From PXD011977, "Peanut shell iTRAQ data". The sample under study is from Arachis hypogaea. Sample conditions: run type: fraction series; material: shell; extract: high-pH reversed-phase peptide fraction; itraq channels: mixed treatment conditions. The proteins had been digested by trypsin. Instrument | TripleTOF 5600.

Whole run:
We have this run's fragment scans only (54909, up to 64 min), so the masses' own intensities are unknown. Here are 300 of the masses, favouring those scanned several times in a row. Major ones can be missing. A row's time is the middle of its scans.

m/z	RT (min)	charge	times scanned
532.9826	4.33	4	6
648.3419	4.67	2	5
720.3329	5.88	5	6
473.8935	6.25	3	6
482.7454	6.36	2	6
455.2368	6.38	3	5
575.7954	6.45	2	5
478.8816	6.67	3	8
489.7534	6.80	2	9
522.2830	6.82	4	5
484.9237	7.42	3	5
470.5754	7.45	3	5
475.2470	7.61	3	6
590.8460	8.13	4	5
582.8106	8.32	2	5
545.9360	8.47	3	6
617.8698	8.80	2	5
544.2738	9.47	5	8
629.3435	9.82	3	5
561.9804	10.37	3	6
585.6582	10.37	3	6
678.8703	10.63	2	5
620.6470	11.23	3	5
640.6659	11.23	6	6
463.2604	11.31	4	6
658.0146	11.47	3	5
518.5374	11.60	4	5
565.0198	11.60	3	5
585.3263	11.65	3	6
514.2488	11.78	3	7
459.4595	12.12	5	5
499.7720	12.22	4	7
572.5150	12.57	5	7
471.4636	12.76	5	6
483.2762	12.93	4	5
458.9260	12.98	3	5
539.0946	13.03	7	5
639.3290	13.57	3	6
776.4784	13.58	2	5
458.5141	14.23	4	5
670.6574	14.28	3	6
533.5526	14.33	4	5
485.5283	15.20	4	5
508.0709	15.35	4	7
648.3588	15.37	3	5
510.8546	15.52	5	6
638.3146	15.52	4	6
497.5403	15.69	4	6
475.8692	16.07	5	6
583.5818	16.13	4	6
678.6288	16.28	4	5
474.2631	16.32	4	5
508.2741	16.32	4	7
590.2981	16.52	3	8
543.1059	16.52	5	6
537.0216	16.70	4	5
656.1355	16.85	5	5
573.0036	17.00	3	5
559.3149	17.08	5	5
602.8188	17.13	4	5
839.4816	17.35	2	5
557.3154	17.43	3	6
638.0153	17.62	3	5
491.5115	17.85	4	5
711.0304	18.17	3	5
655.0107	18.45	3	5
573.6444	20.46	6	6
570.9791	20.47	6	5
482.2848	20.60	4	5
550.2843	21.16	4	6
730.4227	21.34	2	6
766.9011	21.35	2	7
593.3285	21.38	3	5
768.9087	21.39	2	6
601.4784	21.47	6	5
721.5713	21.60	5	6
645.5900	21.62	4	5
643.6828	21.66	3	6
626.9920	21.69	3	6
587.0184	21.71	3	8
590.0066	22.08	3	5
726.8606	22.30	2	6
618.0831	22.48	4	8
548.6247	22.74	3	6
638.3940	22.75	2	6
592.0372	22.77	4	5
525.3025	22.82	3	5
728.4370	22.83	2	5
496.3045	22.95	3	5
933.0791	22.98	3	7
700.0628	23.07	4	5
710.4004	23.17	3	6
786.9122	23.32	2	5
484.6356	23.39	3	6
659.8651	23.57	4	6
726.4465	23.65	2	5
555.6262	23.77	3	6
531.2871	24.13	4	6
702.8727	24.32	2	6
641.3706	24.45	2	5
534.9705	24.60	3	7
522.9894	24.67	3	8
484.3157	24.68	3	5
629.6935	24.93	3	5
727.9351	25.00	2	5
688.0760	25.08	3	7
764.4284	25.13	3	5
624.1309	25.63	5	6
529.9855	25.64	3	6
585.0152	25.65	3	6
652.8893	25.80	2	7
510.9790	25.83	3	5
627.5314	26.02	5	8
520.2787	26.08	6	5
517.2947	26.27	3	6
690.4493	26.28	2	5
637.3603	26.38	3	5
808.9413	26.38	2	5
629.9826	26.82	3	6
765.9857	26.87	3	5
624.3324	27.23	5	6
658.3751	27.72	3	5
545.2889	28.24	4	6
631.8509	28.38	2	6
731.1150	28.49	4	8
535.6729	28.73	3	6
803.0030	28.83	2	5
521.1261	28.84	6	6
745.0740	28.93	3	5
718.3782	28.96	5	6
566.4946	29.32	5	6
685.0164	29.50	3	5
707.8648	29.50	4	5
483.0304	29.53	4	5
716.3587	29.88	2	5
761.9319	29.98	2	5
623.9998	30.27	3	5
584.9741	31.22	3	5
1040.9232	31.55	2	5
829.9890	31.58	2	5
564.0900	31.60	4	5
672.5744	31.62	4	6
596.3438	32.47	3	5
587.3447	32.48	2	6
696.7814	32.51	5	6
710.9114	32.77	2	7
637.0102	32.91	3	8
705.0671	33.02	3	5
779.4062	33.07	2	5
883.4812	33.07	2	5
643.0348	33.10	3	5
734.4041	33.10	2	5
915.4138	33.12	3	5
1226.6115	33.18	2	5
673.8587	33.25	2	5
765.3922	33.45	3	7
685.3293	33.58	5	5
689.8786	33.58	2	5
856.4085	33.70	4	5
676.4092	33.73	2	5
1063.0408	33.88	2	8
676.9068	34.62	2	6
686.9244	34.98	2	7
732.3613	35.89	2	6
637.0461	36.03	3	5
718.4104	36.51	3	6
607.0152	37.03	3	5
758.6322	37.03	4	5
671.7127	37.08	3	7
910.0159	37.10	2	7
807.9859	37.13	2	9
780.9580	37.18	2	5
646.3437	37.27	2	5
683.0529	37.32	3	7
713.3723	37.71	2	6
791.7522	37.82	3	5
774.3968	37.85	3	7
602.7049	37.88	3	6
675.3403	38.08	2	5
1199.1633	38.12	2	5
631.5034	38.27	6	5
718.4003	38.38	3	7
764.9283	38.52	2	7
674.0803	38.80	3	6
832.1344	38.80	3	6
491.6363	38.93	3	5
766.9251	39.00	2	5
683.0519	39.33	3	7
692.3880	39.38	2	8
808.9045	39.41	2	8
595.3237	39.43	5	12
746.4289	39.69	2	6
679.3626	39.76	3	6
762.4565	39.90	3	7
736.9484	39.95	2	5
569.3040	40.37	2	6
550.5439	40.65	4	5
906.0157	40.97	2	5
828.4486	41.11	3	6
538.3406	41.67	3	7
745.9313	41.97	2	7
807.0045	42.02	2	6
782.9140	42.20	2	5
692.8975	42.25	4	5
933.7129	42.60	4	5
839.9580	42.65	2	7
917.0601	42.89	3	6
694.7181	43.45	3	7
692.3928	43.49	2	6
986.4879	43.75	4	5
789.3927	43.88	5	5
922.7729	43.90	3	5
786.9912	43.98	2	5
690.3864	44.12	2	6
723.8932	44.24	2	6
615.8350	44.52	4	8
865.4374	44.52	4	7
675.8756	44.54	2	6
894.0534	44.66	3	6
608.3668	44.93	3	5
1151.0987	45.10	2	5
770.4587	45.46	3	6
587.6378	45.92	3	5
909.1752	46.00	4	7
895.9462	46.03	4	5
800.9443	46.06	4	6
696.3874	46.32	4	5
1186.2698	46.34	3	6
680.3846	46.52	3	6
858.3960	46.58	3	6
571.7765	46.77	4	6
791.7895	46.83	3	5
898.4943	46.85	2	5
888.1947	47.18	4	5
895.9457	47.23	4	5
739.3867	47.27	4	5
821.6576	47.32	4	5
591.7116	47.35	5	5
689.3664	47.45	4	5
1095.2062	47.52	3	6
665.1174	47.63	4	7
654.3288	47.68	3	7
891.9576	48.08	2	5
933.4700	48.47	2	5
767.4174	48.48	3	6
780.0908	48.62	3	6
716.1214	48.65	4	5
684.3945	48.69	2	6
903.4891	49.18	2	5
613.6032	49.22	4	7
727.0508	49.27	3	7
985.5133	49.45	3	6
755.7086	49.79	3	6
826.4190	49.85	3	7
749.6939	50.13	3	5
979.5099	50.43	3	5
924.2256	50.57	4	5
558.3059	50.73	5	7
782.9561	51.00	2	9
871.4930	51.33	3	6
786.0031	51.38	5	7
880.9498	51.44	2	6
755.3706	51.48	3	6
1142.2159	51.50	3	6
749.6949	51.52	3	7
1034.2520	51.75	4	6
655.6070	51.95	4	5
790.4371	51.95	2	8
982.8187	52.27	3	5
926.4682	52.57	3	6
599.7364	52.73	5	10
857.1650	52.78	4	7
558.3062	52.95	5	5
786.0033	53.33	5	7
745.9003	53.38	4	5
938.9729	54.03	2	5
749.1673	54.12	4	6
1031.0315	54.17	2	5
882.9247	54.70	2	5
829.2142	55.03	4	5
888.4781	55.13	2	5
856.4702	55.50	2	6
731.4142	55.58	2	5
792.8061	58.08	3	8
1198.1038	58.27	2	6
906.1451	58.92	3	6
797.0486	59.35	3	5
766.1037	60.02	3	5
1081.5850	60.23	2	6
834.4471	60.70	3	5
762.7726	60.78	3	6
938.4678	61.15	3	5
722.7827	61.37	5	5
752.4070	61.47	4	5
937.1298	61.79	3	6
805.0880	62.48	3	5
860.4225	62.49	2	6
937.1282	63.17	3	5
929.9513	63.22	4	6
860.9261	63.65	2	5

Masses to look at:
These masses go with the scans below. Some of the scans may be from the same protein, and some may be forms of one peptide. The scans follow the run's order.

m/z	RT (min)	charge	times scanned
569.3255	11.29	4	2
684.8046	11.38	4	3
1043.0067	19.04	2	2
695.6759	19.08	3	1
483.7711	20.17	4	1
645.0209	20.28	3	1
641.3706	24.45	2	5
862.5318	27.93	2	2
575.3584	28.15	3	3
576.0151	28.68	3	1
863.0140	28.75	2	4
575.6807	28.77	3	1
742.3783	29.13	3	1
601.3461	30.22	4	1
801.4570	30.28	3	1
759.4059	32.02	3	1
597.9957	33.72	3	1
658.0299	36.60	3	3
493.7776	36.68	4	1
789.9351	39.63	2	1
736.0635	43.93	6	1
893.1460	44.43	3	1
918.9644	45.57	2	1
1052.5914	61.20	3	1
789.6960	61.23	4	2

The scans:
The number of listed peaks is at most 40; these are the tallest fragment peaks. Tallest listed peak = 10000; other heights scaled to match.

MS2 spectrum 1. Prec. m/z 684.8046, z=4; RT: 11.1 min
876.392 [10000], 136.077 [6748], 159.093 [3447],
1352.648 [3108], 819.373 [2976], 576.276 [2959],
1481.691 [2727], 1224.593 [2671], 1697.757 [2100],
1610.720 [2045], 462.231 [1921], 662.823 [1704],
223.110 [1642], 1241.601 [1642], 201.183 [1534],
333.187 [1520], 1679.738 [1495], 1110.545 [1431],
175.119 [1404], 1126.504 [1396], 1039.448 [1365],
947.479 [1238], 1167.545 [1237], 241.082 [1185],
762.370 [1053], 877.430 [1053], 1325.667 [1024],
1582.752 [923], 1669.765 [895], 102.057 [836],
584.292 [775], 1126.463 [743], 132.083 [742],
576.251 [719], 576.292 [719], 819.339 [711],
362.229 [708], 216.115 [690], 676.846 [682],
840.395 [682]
Fragment matches: y1 +R at 175.119, y3 +SA at 333.187, y4 +E at 462.231, y5 +N at 576.276, y7 +GW at 819.373, y8 +G at 876.392, y9 +Y at 1039.448, y10 +S at 1126.504, b1 +(itraq8)-G at 362.229, b7 at 947.479, b8 +Y at 1110.545, b9 2+ +G at 584.292, b10 +G at 1224.593, b11 +Q at 1352.648, b12 +E at 1481.691, b13 +E at 1610.720, b14 +S at 1697.757, y4-NH3 2+ at 223.110, b14-H2O at 1679.738, b14-H2O 2+ at 840.395, a14 at 1669.765, imm Y at 136.077, imm W at 159.093
Candidate peptides:
- (itraq8)-GGAGRDEYGGQEESYGGWNESAR (99%)
From: C2 domain-containing protein (Ahy_A02g009407, A0A445EH56)

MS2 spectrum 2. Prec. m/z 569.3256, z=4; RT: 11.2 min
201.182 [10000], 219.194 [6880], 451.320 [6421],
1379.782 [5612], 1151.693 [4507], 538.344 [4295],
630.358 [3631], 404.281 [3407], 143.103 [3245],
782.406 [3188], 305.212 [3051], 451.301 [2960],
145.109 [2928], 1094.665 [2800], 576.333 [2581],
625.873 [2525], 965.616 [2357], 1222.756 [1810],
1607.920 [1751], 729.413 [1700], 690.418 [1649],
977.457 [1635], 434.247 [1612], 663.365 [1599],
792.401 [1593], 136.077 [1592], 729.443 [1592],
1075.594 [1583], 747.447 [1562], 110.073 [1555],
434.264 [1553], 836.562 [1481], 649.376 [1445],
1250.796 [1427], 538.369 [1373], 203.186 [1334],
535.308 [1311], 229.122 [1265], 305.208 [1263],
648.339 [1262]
Fragment matches: y1 +K(itraq8) at 451.320, y2 +S at 538.344, y4 +DE at 782.406, b1 +(itraq8)-V at 404.281, b3 +K(itraq8)E at 965.616, b4 +E at 1094.665, b5 +G at 1151.693, b6 2+ +V at 625.873, b7 +E at 1379.782, b9 +ID at 1607.920, y3-H2O at 649.376, intact tag at 305.212
Candidate peptides:
- (itraq8)-VK(itraq8)EEGVEIDESK(itraq8) (99%)
From: Uncharacterized protein (Ahy_A02g006672, A0A445EAA7)

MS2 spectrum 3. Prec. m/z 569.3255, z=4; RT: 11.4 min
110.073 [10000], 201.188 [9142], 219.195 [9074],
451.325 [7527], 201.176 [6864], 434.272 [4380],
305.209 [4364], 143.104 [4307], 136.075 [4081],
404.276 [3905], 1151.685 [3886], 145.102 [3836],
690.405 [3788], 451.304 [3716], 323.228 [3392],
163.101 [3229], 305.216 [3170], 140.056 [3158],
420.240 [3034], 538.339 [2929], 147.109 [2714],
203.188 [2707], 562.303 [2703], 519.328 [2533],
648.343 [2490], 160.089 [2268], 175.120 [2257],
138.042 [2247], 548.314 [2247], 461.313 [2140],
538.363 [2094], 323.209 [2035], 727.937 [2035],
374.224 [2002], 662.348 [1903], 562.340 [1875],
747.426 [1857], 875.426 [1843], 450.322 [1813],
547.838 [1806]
The same precursor as scan 2 and at about the same time. The peaks in common include that scan's b1, b5 and y1.
Fragment matches: y1 +K(itraq8) at 451.325, y7 2+ at 562.303, b1 +(itraq8)-V at 404.276, b4 2+ +K(itraq8)EE at 547.838, b5 +G at 1151.685, b7 2+ +VE at 690.405
Candidate peptides:
- (itraq8)-VK(itraq8)EEGVEIDESK(itraq8) (90%)
From: Uncharacterized protein (Ahy_A02g006672, A0A445EAA7)

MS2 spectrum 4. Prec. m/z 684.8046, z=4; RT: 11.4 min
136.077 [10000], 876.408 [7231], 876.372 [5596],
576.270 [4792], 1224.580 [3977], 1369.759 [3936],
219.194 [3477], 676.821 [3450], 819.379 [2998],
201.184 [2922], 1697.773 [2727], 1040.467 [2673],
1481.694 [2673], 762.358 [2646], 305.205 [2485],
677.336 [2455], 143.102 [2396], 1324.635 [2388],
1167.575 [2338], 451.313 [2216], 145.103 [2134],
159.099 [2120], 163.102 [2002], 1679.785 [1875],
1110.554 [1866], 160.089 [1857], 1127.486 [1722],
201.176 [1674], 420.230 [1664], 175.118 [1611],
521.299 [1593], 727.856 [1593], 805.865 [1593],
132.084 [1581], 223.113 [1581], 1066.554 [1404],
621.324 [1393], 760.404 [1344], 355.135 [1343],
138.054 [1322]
Same precursor as scan 1 and at about the same time. The peaks in common include scan 1's b8, b10, b12, b14, y1, y5, y7 and y8.
Fragment matches: y1 +R at 175.118, y5 at 576.270, y6 +W at 762.358, y7 +G at 819.379, y8 +G at 876.408, b8 at 1110.554, b9 +G at 1167.575, b10 +G at 1224.580, b11 2+ +Q at 676.821, b12 +E at 1481.694, b13 2+ +E at 805.865, b14 +S at 1697.773, b14-H2O at 1679.785, imm Y at 136.077
Candidate peptides:
- (itraq8)-GGAGRDEYGGQEESYGGWNESAR (99%)
From: C2 domain-containing protein (Ahy_A02g009407, A0A445EH56)

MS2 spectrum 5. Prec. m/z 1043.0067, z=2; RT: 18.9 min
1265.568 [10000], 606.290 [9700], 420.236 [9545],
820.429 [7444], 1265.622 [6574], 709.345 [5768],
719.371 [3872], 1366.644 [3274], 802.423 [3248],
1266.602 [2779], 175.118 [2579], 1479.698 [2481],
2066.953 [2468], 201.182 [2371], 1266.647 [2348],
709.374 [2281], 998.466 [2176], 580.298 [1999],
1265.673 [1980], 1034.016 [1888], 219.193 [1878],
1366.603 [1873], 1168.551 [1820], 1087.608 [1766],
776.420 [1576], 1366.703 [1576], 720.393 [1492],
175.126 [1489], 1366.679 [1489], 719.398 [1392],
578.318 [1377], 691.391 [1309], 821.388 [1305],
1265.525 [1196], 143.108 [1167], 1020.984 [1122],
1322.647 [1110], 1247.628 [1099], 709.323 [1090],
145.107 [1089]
Fragment matches: y1 +R at 175.118, y4 +YIE at 580.298, y5 +E at 709.345, y10 at 1168.551, y11 +P at 1265.622, y12 +T at 1366.644, b1 +(itraq8)-D at 420.236, b4 +GEI at 719.398, b5 +T at 820.429, b8 +PGI at 1087.608, b5-H2O at 802.423, a3 at 578.318, a4 at 691.391, precursor-H2O 2+ at 1034.016
Candidate peptides:
- (itraq8)-DGEITPGISSDEYIER (99%)
From: Putative Xaa-Pro aminopeptidase (Ahy_B09g096279, A0A444XJL6)

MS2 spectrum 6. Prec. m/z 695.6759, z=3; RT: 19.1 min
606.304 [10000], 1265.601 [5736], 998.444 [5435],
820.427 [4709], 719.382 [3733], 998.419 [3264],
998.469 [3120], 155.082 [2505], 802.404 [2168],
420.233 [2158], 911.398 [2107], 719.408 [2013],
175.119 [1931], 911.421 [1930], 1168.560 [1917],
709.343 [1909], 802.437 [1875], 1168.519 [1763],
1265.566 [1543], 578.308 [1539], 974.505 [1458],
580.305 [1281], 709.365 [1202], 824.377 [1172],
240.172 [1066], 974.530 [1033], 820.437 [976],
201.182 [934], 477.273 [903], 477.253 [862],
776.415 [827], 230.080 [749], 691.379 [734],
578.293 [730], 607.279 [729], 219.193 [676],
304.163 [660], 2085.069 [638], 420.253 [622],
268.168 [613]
The same neutral mass as scan 5, at another charge and at about the same time. Recurring here: that scan's b1, b4, b5, y1, y4, y5, y10 and y11.
Fragment matches: y1 +R at 175.119, y2 +E at 304.163, y4 +YI at 580.305, y5 +E at 709.343, y6 +D at 824.377, y7 +S at 911.421, y8 +S at 998.444, y10 +GI at 1168.560, y11 +P at 1265.601, b1 +(itraq8)-D at 420.233, b2 +G at 477.253, b3 +E at 606.304, b4 +I at 719.382, b5 +T at 820.437, b7 +PG at 974.505, b5-H2O at 802.437, a3 at 578.308, int. PG at 155.082, int. PGI at 268.168
Candidate peptides:
- (itraq8)-DGEITPGISSDEYIER (99%)
From: Putative Xaa-Pro aminopeptidase (Ahy_B09g096279, A0A444XJL6)

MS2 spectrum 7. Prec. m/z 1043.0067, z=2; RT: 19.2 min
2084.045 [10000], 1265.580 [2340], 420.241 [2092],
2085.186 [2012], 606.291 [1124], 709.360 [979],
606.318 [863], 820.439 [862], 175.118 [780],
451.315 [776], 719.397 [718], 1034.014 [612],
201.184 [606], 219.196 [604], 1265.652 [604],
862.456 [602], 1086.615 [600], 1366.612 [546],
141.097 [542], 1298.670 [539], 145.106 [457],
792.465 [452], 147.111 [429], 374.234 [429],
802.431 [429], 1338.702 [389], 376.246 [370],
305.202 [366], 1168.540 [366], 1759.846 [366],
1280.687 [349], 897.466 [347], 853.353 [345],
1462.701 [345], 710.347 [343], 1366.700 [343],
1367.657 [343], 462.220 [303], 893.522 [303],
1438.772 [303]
The same precursor as scan 5 and at about the same time. Shared peaks include that scan's b1, b4, b5, y1, y5 and y10.
Fragment matches: y1 +R at 175.118, y5 at 709.360, y10 at 1168.540, y11 +P at 1265.580, b1 +(itraq8)-D at 420.241, b4 +GEI at 719.397, b5 +T at 820.439, y13-NH3 at 1462.701, b5-H2O at 802.431, precursor-H2O 2+ at 1034.014
Candidate peptides:
- (itraq8)-DGEITPGISSDEYIER (90%)
From: Putative Xaa-Pro aminopeptidase (Ahy_B09g096279, A0A444XJL6)

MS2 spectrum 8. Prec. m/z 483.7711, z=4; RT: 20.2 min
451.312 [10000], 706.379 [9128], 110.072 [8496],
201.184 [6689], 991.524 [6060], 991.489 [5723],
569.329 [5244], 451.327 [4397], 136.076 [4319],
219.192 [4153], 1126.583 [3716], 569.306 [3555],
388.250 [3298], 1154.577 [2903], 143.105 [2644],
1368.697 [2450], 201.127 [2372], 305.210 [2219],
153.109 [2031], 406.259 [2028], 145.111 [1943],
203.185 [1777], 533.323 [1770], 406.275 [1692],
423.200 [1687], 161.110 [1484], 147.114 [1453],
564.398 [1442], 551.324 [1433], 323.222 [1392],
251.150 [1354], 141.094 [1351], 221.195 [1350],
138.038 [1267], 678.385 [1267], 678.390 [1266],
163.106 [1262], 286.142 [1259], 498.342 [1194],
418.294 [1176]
Fragment matches: y1 +K(itraq8) at 451.312, y2 +I at 564.398, b1 +(itraq8)-T at 406.259, b2 +Y at 569.329, b3 +H at 706.379, b6 +IGD at 991.524, b7 +Y at 1154.577, b9 +VD at 1368.697, a3 at 678.390, a7 at 1126.583, int. HI at 251.150, int. HIGD at 423.200, imm H at 110.072, imm Y at 136.076, intact tag at 305.210
Candidate peptides:
- (itraq8)-TYHIGDYVDIK(itraq8) (99%)
From: 60S ribosomal protein (Ahy_B06g080446, A0A444YI37)

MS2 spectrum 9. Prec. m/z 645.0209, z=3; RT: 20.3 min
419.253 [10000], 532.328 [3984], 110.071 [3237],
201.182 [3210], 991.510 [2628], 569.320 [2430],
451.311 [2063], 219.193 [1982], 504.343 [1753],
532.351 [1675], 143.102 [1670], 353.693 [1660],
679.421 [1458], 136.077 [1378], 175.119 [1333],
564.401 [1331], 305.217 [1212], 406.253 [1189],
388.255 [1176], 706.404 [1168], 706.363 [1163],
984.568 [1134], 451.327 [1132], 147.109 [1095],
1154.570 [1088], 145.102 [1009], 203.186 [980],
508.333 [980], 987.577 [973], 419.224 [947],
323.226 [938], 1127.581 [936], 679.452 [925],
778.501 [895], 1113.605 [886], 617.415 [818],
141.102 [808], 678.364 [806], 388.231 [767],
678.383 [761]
Fragment matches: y1 +K(itraq8) at 451.311, y2 +I at 564.401, y3 +D at 679.421, y4 +V at 778.501, y7 +GDY at 1113.605, b1 +(itraq8)-T at 406.253, b2 +Y at 569.320, b3 2+ +H at 353.693, b6 +IGD at 991.510, b7 +Y at 1154.570, a3 at 678.383, imm H at 110.071, imm Y at 136.077
Candidate peptides:
- (itraq8)-TYHIGDYVDIK(itraq8) at M+1 (99%)
From: 60S ribosomal protein (Ahy_B06g080446, A0A444YI37)

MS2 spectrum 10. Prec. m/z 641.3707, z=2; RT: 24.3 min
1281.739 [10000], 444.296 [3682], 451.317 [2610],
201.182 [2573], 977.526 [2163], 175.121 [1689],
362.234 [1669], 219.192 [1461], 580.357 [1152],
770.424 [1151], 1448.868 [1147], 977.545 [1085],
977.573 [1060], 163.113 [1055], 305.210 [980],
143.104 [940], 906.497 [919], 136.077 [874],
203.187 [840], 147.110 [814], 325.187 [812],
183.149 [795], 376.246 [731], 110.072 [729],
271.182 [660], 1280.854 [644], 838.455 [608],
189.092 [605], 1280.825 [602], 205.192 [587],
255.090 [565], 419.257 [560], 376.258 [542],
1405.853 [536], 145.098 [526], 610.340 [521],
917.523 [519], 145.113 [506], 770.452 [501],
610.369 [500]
Fragment matches: y1 +R at 175.121, y4 +GVI at 444.296, y8 at 906.497, b1 +(itraq8)-A at 376.246, b3 +AY at 610.340, b5 +LD at 838.455, y2-NH3 at 271.182, precursor at 1281.739, imm Y at 136.077, intact tag at 305.210
Candidate peptides:
- (itraq8)-AAYLDGVIR (99%)
From: glucan endo-1,3-beta-D-glucosidase (Ahy_B06g080309, A0A444YHM1)

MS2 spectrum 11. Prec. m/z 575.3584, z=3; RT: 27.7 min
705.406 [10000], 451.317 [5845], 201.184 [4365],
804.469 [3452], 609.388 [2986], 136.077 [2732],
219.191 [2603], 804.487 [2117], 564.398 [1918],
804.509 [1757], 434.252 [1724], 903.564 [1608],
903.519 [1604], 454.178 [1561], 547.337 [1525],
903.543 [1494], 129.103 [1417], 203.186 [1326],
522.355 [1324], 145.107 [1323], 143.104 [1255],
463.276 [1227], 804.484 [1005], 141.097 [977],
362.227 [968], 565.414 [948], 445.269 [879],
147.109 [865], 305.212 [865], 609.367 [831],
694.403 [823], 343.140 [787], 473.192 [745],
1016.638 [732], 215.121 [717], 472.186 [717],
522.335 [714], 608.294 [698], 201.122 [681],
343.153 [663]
Fragment matches: y1 +K(itraq8) at 451.317, y2 +A at 522.355, y3 +S at 609.388, b2 +(itraq8)-GT at 463.276, b4 +LE at 705.406, b5 +V at 804.484, b6 +V at 903.543, b7 +L at 1016.638, y5-NH3 at 804.509, b2-H2O at 445.269, intact tag at 305.212
Candidate peptides:
- (itraq8)-GTLEVVLVSAK(itraq8) (99%)
From: C2 domain-containing protein (Ahy_A02g009407, A0A445EH56)

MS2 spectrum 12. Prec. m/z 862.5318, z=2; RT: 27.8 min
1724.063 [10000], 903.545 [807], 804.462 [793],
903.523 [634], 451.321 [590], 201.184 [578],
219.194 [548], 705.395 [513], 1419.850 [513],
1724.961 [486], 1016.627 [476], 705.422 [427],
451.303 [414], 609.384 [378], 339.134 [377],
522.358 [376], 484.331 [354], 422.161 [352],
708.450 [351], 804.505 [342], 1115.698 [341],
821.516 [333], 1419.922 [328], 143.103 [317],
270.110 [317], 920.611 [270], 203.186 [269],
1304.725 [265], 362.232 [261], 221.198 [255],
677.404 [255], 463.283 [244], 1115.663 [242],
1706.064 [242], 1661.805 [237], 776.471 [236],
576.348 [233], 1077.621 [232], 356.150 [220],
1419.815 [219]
The same neutral mass as scan 11, in a different charge state and at about the same time. Recurring here: that scan's b2, b4, b6, b7, y1, y2 and y3.
Fragment matches: y1 +K(itraq8) at 451.321, y2 +A at 522.358, y3 +S at 609.384, y4 +V at 708.450, y6 +VL at 920.611, b1 +(itraq8)-G at 362.232, b2 +T at 463.283, b4 +LE at 705.422, b5 +V at 804.462, b6 +V at 903.545, b7 +L at 1016.627, b8 +V at 1115.698, y5-NH3 at 804.505
Candidate peptides:
- (itraq8)-GTLEVVLVSAK(itraq8) (99%)
From: C2 domain-containing protein (Ahy_A02g009407, A0A445EH56)

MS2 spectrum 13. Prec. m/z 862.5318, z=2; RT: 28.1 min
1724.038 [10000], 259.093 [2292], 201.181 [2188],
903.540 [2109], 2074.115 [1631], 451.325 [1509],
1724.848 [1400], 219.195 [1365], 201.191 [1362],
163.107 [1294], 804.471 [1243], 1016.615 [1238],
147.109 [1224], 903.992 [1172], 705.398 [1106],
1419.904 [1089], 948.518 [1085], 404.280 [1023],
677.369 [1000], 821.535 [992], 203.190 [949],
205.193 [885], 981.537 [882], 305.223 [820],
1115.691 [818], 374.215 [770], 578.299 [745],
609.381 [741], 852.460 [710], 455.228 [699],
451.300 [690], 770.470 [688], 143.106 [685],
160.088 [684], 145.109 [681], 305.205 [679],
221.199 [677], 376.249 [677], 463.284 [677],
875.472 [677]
The same precursor as scan 12 and at about the same time. Recurring here: scan 12's b2, b5, b6, b7, b8, y1 and y3.
Fragment matches: y1 +K(itraq8) at 451.325, y3 +SA at 609.381, y5 +LV at 821.535, b2 +(itraq8)-GT at 463.284, b4 +LE at 705.398, b5 +V at 804.471, b6 +V at 903.540, b7 +L at 1016.615, b8 +V at 1115.691
Candidate peptides:
- (itraq8)-GTLEVVLVSAK(itraq8) (99%)
From: C2 domain-containing protein (Ahy_A02g009407, A0A445EH56)

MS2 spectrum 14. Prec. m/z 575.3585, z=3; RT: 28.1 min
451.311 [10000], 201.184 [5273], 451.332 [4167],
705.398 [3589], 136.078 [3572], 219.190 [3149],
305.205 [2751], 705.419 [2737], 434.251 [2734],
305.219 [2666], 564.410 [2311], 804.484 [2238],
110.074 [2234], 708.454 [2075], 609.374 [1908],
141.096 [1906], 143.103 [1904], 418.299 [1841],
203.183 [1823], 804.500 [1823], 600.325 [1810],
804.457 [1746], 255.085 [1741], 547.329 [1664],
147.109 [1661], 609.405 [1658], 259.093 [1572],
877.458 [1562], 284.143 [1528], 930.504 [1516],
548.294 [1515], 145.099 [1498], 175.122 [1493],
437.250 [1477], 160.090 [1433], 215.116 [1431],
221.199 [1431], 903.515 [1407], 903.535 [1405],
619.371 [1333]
Same precursor as scan 11 and at about the same time. Shared peaks include that scan's b4, b5, b6, y1 and y3.
Fragment matches: y1 +K(itraq8) at 451.311, y3 +SA at 609.374, y4 +V at 708.454, b4 at 705.398, b5 +V at 804.484, b6 +V at 903.535, y5-NH3 at 804.500
Candidate peptides:
- (itraq8)-GTLEVVLVSAK(itraq8) (99%)
From: C2 domain-containing protein (Ahy_A02g009407, A0A445EH56)

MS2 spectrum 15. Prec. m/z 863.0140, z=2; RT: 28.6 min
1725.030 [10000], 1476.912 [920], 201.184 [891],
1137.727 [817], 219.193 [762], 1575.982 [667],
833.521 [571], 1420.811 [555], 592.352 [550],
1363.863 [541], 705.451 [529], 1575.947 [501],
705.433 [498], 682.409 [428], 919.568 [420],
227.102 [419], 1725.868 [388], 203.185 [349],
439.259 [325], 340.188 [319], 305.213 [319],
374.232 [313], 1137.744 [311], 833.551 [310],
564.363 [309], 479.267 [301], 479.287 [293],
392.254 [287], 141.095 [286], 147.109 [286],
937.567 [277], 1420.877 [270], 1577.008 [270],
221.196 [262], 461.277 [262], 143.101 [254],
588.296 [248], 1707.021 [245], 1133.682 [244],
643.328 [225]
Fragment matches: y5 at 588.296, y7 +LK(itraq8) at 1133.682, b2 +(itraq8)-SS at 479.267, b3 +I at 592.352, b4 +L at 705.451, b5 +K(itraq8) at 1137.744, b7 +PE at 1363.863, b7 2+ at 682.409, b8 +I at 1476.912, b9 +V at 1575.982, a3 at 564.363, precursor at 1725.030, intact tag at 305.213
Candidate peptides:
- (itraq8)-SSILK(itraq8)PEIVM (99%)
From: mannose-1-phosphate guanylyltransferase (Ahy_A07g032032, A0A444YCY5)

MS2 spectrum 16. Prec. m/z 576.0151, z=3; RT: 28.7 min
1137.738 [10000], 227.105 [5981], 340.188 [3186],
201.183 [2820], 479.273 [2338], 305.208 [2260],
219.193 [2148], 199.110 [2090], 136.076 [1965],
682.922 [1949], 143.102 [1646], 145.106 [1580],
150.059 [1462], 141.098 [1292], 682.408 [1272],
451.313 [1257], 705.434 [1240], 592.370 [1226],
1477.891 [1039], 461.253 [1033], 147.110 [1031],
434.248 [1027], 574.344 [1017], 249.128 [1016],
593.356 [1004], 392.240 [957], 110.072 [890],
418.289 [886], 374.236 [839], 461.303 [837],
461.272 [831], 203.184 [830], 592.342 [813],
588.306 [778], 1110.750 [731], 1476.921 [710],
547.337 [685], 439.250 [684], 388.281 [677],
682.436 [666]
Fragment matches: y1 +M at 150.059, y2 +V at 249.128, y5 +PEI at 588.306, b1 +(itraq8)-S at 392.240, b2 +S at 479.273, b3 +I at 592.370, b4 +L at 705.434, b5 +K(itraq8) at 1137.738, b7 2+ +PE at 682.436, b8 +I at 1476.921, b2-H2O at 461.272, b3-H2O at 574.344, int. PEI at 340.188
Candidate peptides:
- (itraq8)-SSILK(itraq8)PEIVM at M+1 (99%)
From: mannose-1-phosphate guanylyltransferase (Ahy_A07g032032, A0A444YCY5)

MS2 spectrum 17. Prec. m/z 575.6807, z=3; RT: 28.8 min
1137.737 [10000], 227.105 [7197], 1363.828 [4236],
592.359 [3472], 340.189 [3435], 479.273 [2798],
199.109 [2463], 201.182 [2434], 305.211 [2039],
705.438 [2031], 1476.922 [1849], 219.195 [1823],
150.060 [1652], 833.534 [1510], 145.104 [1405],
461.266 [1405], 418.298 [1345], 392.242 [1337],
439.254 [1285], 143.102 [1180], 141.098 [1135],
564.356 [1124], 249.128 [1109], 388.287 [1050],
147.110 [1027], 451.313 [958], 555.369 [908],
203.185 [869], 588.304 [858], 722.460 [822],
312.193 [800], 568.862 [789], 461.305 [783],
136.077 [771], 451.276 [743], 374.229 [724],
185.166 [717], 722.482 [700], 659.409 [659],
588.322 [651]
Same neutral mass as scan 15, at another charge and at about the same time. The peaks in common include scan 15's b2, b3, b4, b5, b8 and y5.
Fragment matches: y1 +M at 150.060, y2 +V at 249.128, y5 +PEI at 588.304, b1 +(itraq8)-S at 392.242, b2 +S at 479.273, b3 +I at 592.359, b4 +L at 705.438, b5 +K(itraq8) at 1137.737, b7 +PE at 1363.828, b8 +I at 1476.922, b2-H2O at 461.266, a2 at 451.276, a3 at 564.356, int. PEIV at 439.254, intact tag at 305.211
Candidate peptides:
- (itraq8)-SSILK(itraq8)PEIVM (99%)
From: mannose-1-phosphate guanylyltransferase (Ahy_A07g032032, A0A444YCY5)

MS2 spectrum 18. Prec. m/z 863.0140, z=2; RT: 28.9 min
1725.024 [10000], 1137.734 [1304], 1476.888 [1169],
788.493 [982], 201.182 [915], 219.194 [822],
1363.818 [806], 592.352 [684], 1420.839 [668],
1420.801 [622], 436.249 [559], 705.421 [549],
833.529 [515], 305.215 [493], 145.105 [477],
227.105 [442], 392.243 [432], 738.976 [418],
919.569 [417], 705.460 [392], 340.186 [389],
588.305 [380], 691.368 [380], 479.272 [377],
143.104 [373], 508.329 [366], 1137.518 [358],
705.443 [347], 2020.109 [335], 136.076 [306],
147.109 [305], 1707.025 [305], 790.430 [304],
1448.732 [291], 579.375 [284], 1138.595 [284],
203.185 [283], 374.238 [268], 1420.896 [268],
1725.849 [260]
The same precursor as scan 15 and at about the same time. The peaks in common include scan 15's b2, b3, b4, b5, b8 and y5.
Fragment matches: y5 at 588.305, b1 +(itraq8)-S at 392.243, b2 +S at 479.272, b3 +I at 592.352, b4 +L at 705.443, b5 +K(itraq8) at 1137.734, b7 +PE at 1363.818, b8 +I at 1476.888, b8 2+ at 738.976, b9 2+ +V at 788.493, precursor at 1725.024
Candidate peptides:
- (itraq8)-SSILK(itraq8)PEIVM (99%)
From: mannose-1-phosphate guanylyltransferase (Ahy_A07g032032, A0A444YCY5)

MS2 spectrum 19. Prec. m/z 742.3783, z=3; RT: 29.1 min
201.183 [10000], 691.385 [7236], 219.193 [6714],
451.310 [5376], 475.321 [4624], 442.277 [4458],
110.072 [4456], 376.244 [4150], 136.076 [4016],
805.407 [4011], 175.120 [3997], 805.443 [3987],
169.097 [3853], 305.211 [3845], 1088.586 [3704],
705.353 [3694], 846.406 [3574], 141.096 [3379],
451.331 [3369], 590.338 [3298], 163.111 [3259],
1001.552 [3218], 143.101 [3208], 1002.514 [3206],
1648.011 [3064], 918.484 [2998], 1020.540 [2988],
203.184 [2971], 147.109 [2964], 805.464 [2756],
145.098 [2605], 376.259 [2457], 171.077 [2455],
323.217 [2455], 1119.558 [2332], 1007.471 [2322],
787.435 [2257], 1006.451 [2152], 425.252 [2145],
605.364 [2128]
Fragment matches: y1 +R at 175.120, y4 +PLG at 442.277, y9 at 1006.451, y10 +L at 1119.558, b4 at 691.385, b5 +N at 805.443, y4-NH3 at 425.252, b5-H2O at 787.435, b8-H2O at 1088.586
Candidate peptides:
- (itraq8)-TLGDNLSTLC(cam)SESTPLGR (90%)
From: Peptidyl-prolyl cis-trans isomerase (Ahy_A03g013066, A0A445DUP9)

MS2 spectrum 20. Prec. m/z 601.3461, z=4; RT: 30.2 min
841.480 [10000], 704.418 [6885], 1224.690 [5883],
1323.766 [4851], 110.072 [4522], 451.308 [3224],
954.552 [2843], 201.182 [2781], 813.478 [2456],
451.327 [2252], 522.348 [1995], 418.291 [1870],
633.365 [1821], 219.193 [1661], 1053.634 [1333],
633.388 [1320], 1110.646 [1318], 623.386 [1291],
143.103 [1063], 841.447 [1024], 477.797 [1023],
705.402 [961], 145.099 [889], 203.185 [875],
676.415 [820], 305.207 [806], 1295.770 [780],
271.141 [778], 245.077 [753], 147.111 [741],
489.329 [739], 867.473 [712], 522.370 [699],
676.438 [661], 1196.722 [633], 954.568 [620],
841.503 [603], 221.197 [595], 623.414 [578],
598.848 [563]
Fragment matches: y1 +K(itraq8) at 451.327, y2 +A at 522.348, y3 +T at 623.414, y5 +DE at 867.473, b1 +(itraq8)-L at 418.291, b2 +A at 489.329, b4 +SG at 633.388, b5 +A at 704.418, b6 +H at 841.480, b7 +I at 954.568, b7 2+ at 477.797, b8 +V at 1053.634, b9 +G at 1110.646, b10 +N at 1224.690, b11 +V at 1323.766, a11 at 1295.770, int. DE at 245.077, int. VGN at 271.141, imm H at 110.072
Candidate peptides:
- (itraq8)-LASGAHIVGNVIVDETAK(itraq8) (99%)
From: mannose-1-phosphate guanylyltransferase (Ahy_A07g032032, A0A444YCY5)

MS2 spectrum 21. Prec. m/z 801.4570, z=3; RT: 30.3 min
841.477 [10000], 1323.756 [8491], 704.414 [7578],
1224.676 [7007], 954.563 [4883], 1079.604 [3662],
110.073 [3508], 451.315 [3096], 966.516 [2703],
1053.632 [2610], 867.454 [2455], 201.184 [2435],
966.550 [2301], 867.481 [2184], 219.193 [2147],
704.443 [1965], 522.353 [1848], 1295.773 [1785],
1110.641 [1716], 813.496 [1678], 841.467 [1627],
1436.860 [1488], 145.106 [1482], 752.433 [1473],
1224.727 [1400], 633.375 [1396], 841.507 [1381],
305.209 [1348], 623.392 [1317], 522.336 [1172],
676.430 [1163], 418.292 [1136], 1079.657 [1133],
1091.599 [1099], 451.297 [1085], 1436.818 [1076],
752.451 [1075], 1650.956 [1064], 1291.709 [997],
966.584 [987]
Same neutral mass as scan 20, in a different charge state and at about the same time. Shared peaks include scan 20's b7, b8, b9, b10, b11, y1, y2 and y5.
Fragment matches: y1 +K(itraq8) at 451.315, y2 +A at 522.353, y3 +T at 623.392, y4 +E at 752.451, y5 +D at 867.481, y6 +V at 966.550, y7 +I at 1079.604, b1 +(itraq8)-L at 418.292, b4 +ASG at 633.375, b5 +A at 704.414, b6 +H at 841.477, b7 +I at 954.563, b8 +V at 1053.632, b9 +G at 1110.641, b10 +N at 1224.676, b11 +V at 1323.756, b12 +I at 1436.860, b14 +VD at 1650.956, y13-NH3 2+ at 841.467, a11 at 1295.773, imm H at 110.073, intact tag at 305.209
Candidate peptides:
- (itraq8)-LASGAHIVGNVIVDETAK(itraq8) (99%)
From: mannose-1-phosphate guanylyltransferase (Ahy_A07g032032, A0A444YCY5)

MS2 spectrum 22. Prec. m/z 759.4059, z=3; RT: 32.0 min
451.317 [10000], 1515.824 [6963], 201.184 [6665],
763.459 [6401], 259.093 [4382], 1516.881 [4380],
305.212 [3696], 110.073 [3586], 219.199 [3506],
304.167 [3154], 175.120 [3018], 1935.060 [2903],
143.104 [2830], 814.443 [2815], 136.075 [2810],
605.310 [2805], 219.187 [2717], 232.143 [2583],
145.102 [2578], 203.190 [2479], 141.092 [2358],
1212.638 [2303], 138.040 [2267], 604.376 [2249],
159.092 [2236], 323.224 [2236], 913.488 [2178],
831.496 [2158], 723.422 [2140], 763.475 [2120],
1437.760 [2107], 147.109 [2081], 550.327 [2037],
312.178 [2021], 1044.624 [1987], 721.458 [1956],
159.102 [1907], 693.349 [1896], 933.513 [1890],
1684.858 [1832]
Fragment matches: y1 +K(itraq8) at 451.317, b2 +(itraq8)-WI at 604.376, imm H at 110.073, imm W at 159.092, intact tag at 305.212
Candidate peptides:
- (itraq8)-WILHDWNDEQALK(itraq8) (60%)
From: Uncharacterized protein (Ahy_B03g063158, A0A444ZWI3), if the peptide is right

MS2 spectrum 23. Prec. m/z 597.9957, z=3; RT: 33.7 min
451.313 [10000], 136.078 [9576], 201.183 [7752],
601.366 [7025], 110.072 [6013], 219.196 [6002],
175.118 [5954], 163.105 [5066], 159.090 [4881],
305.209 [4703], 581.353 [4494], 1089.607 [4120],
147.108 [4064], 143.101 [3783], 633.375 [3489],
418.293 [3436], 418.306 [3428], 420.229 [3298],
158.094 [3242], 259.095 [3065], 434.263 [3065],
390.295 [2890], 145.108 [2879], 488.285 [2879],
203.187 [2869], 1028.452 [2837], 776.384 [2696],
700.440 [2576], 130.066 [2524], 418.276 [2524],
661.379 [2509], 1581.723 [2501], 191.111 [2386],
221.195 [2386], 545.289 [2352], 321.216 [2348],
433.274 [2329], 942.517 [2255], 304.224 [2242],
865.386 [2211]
Fragment matches: y1 +R at 175.118, y4 +EAL at 488.285, y5 +L at 601.366, y6 +V at 700.440, b1 +(itraq8)-I at 418.293, b2 +Y at 581.353, y1-NH3 at 158.094, a1 at 390.295, imm Y at 136.078
Candidate peptides:
- (itraq8)-IYGPDQNVLEALR (99%)
From: glucan endo-1,3-beta-D-glucosidase (Ahy_B06g080309, A0A444YHM1)

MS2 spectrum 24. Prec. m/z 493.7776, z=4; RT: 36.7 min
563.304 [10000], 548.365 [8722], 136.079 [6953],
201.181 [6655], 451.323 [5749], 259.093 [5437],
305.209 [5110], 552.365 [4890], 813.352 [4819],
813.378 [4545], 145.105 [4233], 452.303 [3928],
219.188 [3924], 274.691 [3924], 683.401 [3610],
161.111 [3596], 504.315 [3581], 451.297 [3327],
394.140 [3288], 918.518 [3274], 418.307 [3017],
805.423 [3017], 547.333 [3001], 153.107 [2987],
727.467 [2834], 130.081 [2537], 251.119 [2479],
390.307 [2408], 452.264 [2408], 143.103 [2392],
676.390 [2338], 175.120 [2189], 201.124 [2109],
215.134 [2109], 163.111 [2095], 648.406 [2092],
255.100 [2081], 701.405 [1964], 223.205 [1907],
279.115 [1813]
Fragment matches: y1 +K(itraq8) at 451.323, y2 +P at 548.365, y2 2+ at 274.691, b3 +(itraq8)-GSN at 563.304, b4 +I at 676.390, b5 +E at 805.423, b6 +L at 918.518, int. FMD at 394.140, intact tag at 305.209
Candidate peptides:
- (itraq8)-GSNIELFMDIPK(itraq8) (99%)
From: glucan endo-1,3-beta-D-glucosidase (Ahy_B06g080309, A0A444YHM1)

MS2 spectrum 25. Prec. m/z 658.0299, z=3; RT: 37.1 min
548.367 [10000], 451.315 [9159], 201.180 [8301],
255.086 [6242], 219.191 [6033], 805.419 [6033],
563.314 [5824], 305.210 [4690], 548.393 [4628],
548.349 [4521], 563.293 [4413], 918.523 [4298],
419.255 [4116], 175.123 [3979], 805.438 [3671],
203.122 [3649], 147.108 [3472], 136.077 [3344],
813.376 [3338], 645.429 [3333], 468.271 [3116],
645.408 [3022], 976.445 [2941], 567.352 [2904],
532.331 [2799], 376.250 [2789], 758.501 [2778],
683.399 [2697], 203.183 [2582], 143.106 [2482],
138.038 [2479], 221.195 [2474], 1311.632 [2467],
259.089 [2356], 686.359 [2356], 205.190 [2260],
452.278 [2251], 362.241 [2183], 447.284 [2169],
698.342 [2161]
The same neutral mass as scan 24, at another charge and at about the same time. Recurring here: that scan's b3, b5, b6, y1 and y2.
Fragment matches: y1 +K(itraq8) at 451.315, y2 +P at 548.367, b1 +(itraq8)-G at 362.241, b3 +SN at 563.314, b5 +IE at 805.438, b6 +L at 918.523, b9 +FMD at 1311.632
Candidate peptides:
- (itraq8)-GSNIELFMDIPK(itraq8) (99%)
From: glucan endo-1,3-beta-D-glucosidase (Ahy_B06g080309, A0A444YHM1)

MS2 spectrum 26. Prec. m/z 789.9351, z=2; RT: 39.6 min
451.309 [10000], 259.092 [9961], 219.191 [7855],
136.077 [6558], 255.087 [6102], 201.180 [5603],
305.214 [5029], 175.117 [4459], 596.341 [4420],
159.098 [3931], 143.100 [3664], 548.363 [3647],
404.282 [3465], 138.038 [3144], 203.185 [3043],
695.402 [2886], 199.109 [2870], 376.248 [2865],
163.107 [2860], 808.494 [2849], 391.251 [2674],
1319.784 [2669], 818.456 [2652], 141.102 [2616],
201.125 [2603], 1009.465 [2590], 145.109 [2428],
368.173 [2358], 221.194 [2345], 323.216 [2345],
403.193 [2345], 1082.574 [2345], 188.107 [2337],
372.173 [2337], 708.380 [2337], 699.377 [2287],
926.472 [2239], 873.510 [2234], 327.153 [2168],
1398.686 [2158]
Fragment matches: nothing assigned
Candidate peptides: none found

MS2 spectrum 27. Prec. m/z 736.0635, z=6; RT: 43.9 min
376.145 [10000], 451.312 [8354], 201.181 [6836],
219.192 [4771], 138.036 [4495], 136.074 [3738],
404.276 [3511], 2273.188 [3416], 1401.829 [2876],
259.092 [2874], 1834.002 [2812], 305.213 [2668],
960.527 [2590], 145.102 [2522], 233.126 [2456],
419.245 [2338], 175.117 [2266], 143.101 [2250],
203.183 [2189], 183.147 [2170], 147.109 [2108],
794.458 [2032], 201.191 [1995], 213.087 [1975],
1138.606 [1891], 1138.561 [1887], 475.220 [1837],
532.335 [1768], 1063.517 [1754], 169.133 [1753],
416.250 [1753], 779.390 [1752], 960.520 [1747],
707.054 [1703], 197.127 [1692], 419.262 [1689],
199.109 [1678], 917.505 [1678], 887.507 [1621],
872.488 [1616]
Fragment matches: y1 +K(itraq8) at 451.312, y4 +N(deam)DL at 794.458, b5 at 872.488, b7 +PK(itraq8) at 1401.829, b11 at 1834.002, b11 2+ at 917.505, b14 3+ +VEG at 707.054, y18-NH3 2+ at 1138.606, b16-H2O at 2273.188, int. PYD at 376.145, imm Y at 136.074
Candidate peptides:
- (itraq8)-RQPEGPK(itraq8)PGFMVEGATLETVTPIPYDVVN(deam)DLK(itraq8) (45%)
- (itraq8)-RQPEGPK(itraq8)PGFMVEGATLETVTPIPYDVVNDLK(itraq8) at M+1 (5%)
The extra dalton could be deamidation or an isotope peak.
From: 60S ribosomal protein (Ahy_B06g080446, A0A444YI37), if the peptide is right

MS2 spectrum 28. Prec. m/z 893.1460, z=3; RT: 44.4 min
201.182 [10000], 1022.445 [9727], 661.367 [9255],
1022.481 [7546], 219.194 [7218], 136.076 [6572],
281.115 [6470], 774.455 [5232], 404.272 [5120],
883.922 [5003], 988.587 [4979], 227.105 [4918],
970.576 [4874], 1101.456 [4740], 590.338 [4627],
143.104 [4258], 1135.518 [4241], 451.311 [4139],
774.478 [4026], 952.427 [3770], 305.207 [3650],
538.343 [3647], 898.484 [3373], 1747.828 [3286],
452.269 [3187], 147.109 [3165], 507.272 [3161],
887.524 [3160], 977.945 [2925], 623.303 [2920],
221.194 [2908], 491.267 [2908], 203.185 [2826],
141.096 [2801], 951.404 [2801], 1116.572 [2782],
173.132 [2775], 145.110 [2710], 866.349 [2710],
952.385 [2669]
Fragment matches: y1 +K(itraq8) at 451.311, y2 +S at 538.343, y8 at 1116.572, b2 +(itraq8)-GE at 491.267, b3 +V at 590.338, b4 +A at 661.367, b5 +L at 774.455, b7 +LT at 988.587, b7-H2O at 970.576, imm Y at 136.076, intact tag at 305.207
Candidate peptides:
- (itraq8)-GEVALLTIAPEYAFGSSESK(itraq8) (90%)
From: peptidylprolyl isomerase (Ahy_A09g045817, A0A445BN90)

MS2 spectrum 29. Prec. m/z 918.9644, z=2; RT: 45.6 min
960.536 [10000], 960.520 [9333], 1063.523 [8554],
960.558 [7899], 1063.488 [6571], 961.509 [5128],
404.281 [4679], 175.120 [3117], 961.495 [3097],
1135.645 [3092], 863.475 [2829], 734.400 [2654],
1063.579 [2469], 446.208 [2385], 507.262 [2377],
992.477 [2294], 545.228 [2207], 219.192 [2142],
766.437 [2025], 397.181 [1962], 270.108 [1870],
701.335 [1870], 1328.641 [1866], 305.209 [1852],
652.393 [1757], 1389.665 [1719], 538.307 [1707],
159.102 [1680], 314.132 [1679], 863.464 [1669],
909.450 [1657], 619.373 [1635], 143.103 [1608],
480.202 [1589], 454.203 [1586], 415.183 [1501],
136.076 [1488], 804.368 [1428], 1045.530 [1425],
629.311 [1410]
Fragment matches: nothing assigned
Candidate peptides: unassigned

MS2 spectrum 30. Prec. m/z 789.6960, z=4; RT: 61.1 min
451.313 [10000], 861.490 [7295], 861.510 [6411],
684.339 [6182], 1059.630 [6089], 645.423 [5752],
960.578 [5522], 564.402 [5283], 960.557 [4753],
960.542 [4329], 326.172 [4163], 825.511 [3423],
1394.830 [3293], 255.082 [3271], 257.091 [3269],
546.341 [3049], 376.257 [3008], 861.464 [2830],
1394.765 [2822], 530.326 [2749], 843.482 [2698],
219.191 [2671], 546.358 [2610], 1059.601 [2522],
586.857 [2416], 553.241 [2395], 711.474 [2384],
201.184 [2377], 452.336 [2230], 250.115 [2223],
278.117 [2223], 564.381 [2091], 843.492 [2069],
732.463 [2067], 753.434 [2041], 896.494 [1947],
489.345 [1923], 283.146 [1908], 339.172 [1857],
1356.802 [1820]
Fragment matches: y1 +K(itraq8) at 451.313, y2 +L at 564.402, y3 +F at 711.474, y4 +N at 825.511, b3 +(itraq8)-AIG at 546.358, b4 +V at 645.423, b5 +S at 732.463, b6 +E at 861.490, b7 +V at 960.557, b8 +V at 1059.630, y10-NH3 2+ at 753.434, b6-H2O at 843.492, int. PEV at 326.172, int. PEVMLN at 684.339
Candidate peptides:
- (itraq8)-AIGVSEVVLAINYQPEVMLNFLK(itraq8) (90%)
From: mannose-1-phosphate guanylyltransferase (Ahy_A07g032032, A0A444YCY5)

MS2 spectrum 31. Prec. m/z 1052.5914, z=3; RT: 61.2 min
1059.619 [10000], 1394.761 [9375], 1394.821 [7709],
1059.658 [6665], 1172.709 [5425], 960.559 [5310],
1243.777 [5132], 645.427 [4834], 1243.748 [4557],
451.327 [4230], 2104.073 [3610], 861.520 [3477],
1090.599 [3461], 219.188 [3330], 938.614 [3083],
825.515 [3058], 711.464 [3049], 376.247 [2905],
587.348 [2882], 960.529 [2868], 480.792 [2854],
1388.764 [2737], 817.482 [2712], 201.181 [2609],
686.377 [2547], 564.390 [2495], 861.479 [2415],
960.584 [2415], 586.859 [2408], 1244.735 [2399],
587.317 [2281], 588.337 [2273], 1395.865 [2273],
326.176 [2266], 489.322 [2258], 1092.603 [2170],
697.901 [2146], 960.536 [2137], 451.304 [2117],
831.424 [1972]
Same neutral mass as scan 30, at another charge and at about the same time. Shared peaks include scan 30's b4, b7, b8, y2, y3 and y4.
Fragment matches: y2 +LK(itraq8) at 564.390, y3 +F at 711.464, y4 +N at 825.515, y9 2+ at 697.901, b1 +(itraq8)-A at 376.247, b4 +IGV at 645.427, b7 +SEV at 960.559, b8 +V at 1059.619, b9 +L at 1172.709, b10 +A at 1243.748
Candidate peptides:
- (itraq8)-AIGVSEVVLAINYQPEVMLNFLK(itraq8) (90%)
From: mannose-1-phosphate guanylyltransferase (Ahy_A07g032032, A0A444YCY5)

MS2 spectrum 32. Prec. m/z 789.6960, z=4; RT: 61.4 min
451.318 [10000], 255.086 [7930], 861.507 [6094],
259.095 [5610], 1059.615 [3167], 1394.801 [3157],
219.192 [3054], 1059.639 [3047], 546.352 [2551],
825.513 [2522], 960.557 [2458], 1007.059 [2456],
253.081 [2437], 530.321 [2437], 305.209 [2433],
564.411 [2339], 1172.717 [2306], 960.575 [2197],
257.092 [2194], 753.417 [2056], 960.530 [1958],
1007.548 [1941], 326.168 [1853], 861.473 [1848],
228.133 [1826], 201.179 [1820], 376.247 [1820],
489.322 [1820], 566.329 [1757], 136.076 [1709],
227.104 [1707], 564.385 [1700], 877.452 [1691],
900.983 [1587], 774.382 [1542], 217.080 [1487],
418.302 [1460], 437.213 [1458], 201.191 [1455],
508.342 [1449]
Same precursor as scan 30 and at about the same time. Recurring here: that scan's b3, b6, b7, b8, y1, y2 and y4.
Fragment matches: y1 +K(itraq8) at 451.318, y2 +L at 564.411, y4 +NF at 825.513, y9 at 1394.801, b1 +(itraq8)-A at 376.247, b3 +IG at 546.352, b6 +VSE at 861.507, b7 +V at 960.575, b8 +V at 1059.639, b9 +L at 1172.717, y10-NH3 2+ at 753.417, imm Y at 136.076
Candidate peptides:
- (itraq8)-AIGVSEVVLAINYQPEVMLNFLK(itraq8) (90%)
From: mannose-1-phosphate guanylyltransferase (Ahy_A07g032032, A0A444YCY5)

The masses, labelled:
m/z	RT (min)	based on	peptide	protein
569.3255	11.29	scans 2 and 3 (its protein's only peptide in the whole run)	(itraq8)-VK(itraq8)EEGVEIDESK(itraq8)	Uncharacterized protein (A0A445EAA7) (rests on one peptide)
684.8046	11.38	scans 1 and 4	(itraq8)-GGAGRDEYGGQEESYGGWNESAR	C2 domain-containing protein (A0A445EH56)
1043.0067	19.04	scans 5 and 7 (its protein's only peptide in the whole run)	(itraq8)-DGEITPGISSDEYIER	Putative Xaa-Pro aminopeptidase (A0A444XJL6) (rests on one peptide)
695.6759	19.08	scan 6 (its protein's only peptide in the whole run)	(itraq8)-DGEITPGISSDEYIER	Putative Xaa-Pro aminopeptidase (A0A444XJL6) (rests on one peptide)
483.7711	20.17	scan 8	(itraq8)-TYHIGDYVDIK(itraq8)	60S ribosomal protein (A0A444YI37)
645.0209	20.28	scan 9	(itraq8)-TYHIGDYVDIK(itraq8) at M+1	60S ribosomal protein (A0A444YI37)
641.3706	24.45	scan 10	(itraq8)-AAYLDGVIR	glucan endo-1,3-beta-D-glucosidase (A0A444YHM1)
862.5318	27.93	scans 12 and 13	(itraq8)-GTLEVVLVSAK(itraq8)	C2 domain-containing protein (A0A445EH56)
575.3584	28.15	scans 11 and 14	(itraq8)-GTLEVVLVSAK(itraq8)	C2 domain-containing protein (A0A445EH56)
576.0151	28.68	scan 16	(itraq8)-SSILK(itraq8)PEIVM at M+1	mannose-1-phosphate guanylyltransferase (A0A444YCY5)
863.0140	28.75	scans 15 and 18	(itraq8)-SSILK(itraq8)PEIVM	mannose-1-phosphate guanylyltransferase (A0A444YCY5)
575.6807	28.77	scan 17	(itraq8)-SSILK(itraq8)PEIVM	mannose-1-phosphate guanylyltransferase (A0A444YCY5)
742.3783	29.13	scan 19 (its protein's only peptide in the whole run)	(itraq8)-TLGDNLSTLC(cam)SESTPLGR	Peptidyl-prolyl cis-trans isomerase (A0A445DUP9) (rests on one peptide)
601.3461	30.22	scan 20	(itraq8)-LASGAHIVGNVIVDETAK(itraq8)	mannose-1-phosphate guanylyltransferase (A0A444YCY5)
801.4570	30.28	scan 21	(itraq8)-LASGAHIVGNVIVDETAK(itraq8)	mannose-1-phosphate guanylyltransferase (A0A444YCY5)
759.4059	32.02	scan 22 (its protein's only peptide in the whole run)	(itraq8)-WILHDWNDEQALK(itraq8) (uncertain)	Uncharacterized protein (A0A444ZWI3), if the peptide is right (rests on one peptide)
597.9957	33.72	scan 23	(itraq8)-IYGPDQNVLEALR	glucan endo-1,3-beta-D-glucosidase (A0A444YHM1)
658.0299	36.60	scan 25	(itraq8)-GSNIELFMDIPK(itraq8)	glucan endo-1,3-beta-D-glucosidase (A0A444YHM1)
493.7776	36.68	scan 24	(itraq8)-GSNIELFMDIPK(itraq8)	glucan endo-1,3-beta-D-glucosidase (A0A444YHM1)
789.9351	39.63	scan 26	unassigned	-
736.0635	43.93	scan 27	(itraq8)-RQPEGPK(itraq8)PGFMVEGATLETVTPIPYDVVN(deam)DLK(itraq8) (only a guess)	60S ribosomal protein (A0A444YI37), if the peptide is right
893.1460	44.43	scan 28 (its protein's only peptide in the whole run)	(itraq8)-GEVALLTIAPEYAFGSSESK(itraq8)	peptidylprolyl isomerase (A0A445BN90) (rests on one peptide)
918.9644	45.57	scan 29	unassigned	-
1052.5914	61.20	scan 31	(itraq8)-AIGVSEVVLAINYQPEVMLNFLK(itraq8)	mannose-1-phosphate guanylyltransferase (A0A444YCY5)
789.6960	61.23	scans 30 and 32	(itraq8)-AIGVSEVVLAINYQPEVMLNFLK(itraq8)	mannose-1-phosphate guanylyltransferase (A0A444YCY5)

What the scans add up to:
- Scans 1, 4, 11, 12, 13 and 14: 2 peptides of C2 domain-containing protein (Ahy_A02g009407, A0A445EH56). These scans cover residues 4-14 and 127-149 of its 151 residues.
- Scans 10, 23, 24 and 25: 3 peptides of glucan endo-1,3-beta-D-glucosidase (Ahy_B06g080309, A0A444YHM1). These scans cover residues 66-90 and 186-194 of its 350 residues.
- Scans 15, 16, 17, 18, 20, 21, 30, 31 and 32: 3 peptides of mannose-1-phosphate guanylyltransferase (Ahy_A07g032032, A0A444YCY5). These scans cover residues 43-65, 245-262 and 352-361 of its 361 residues.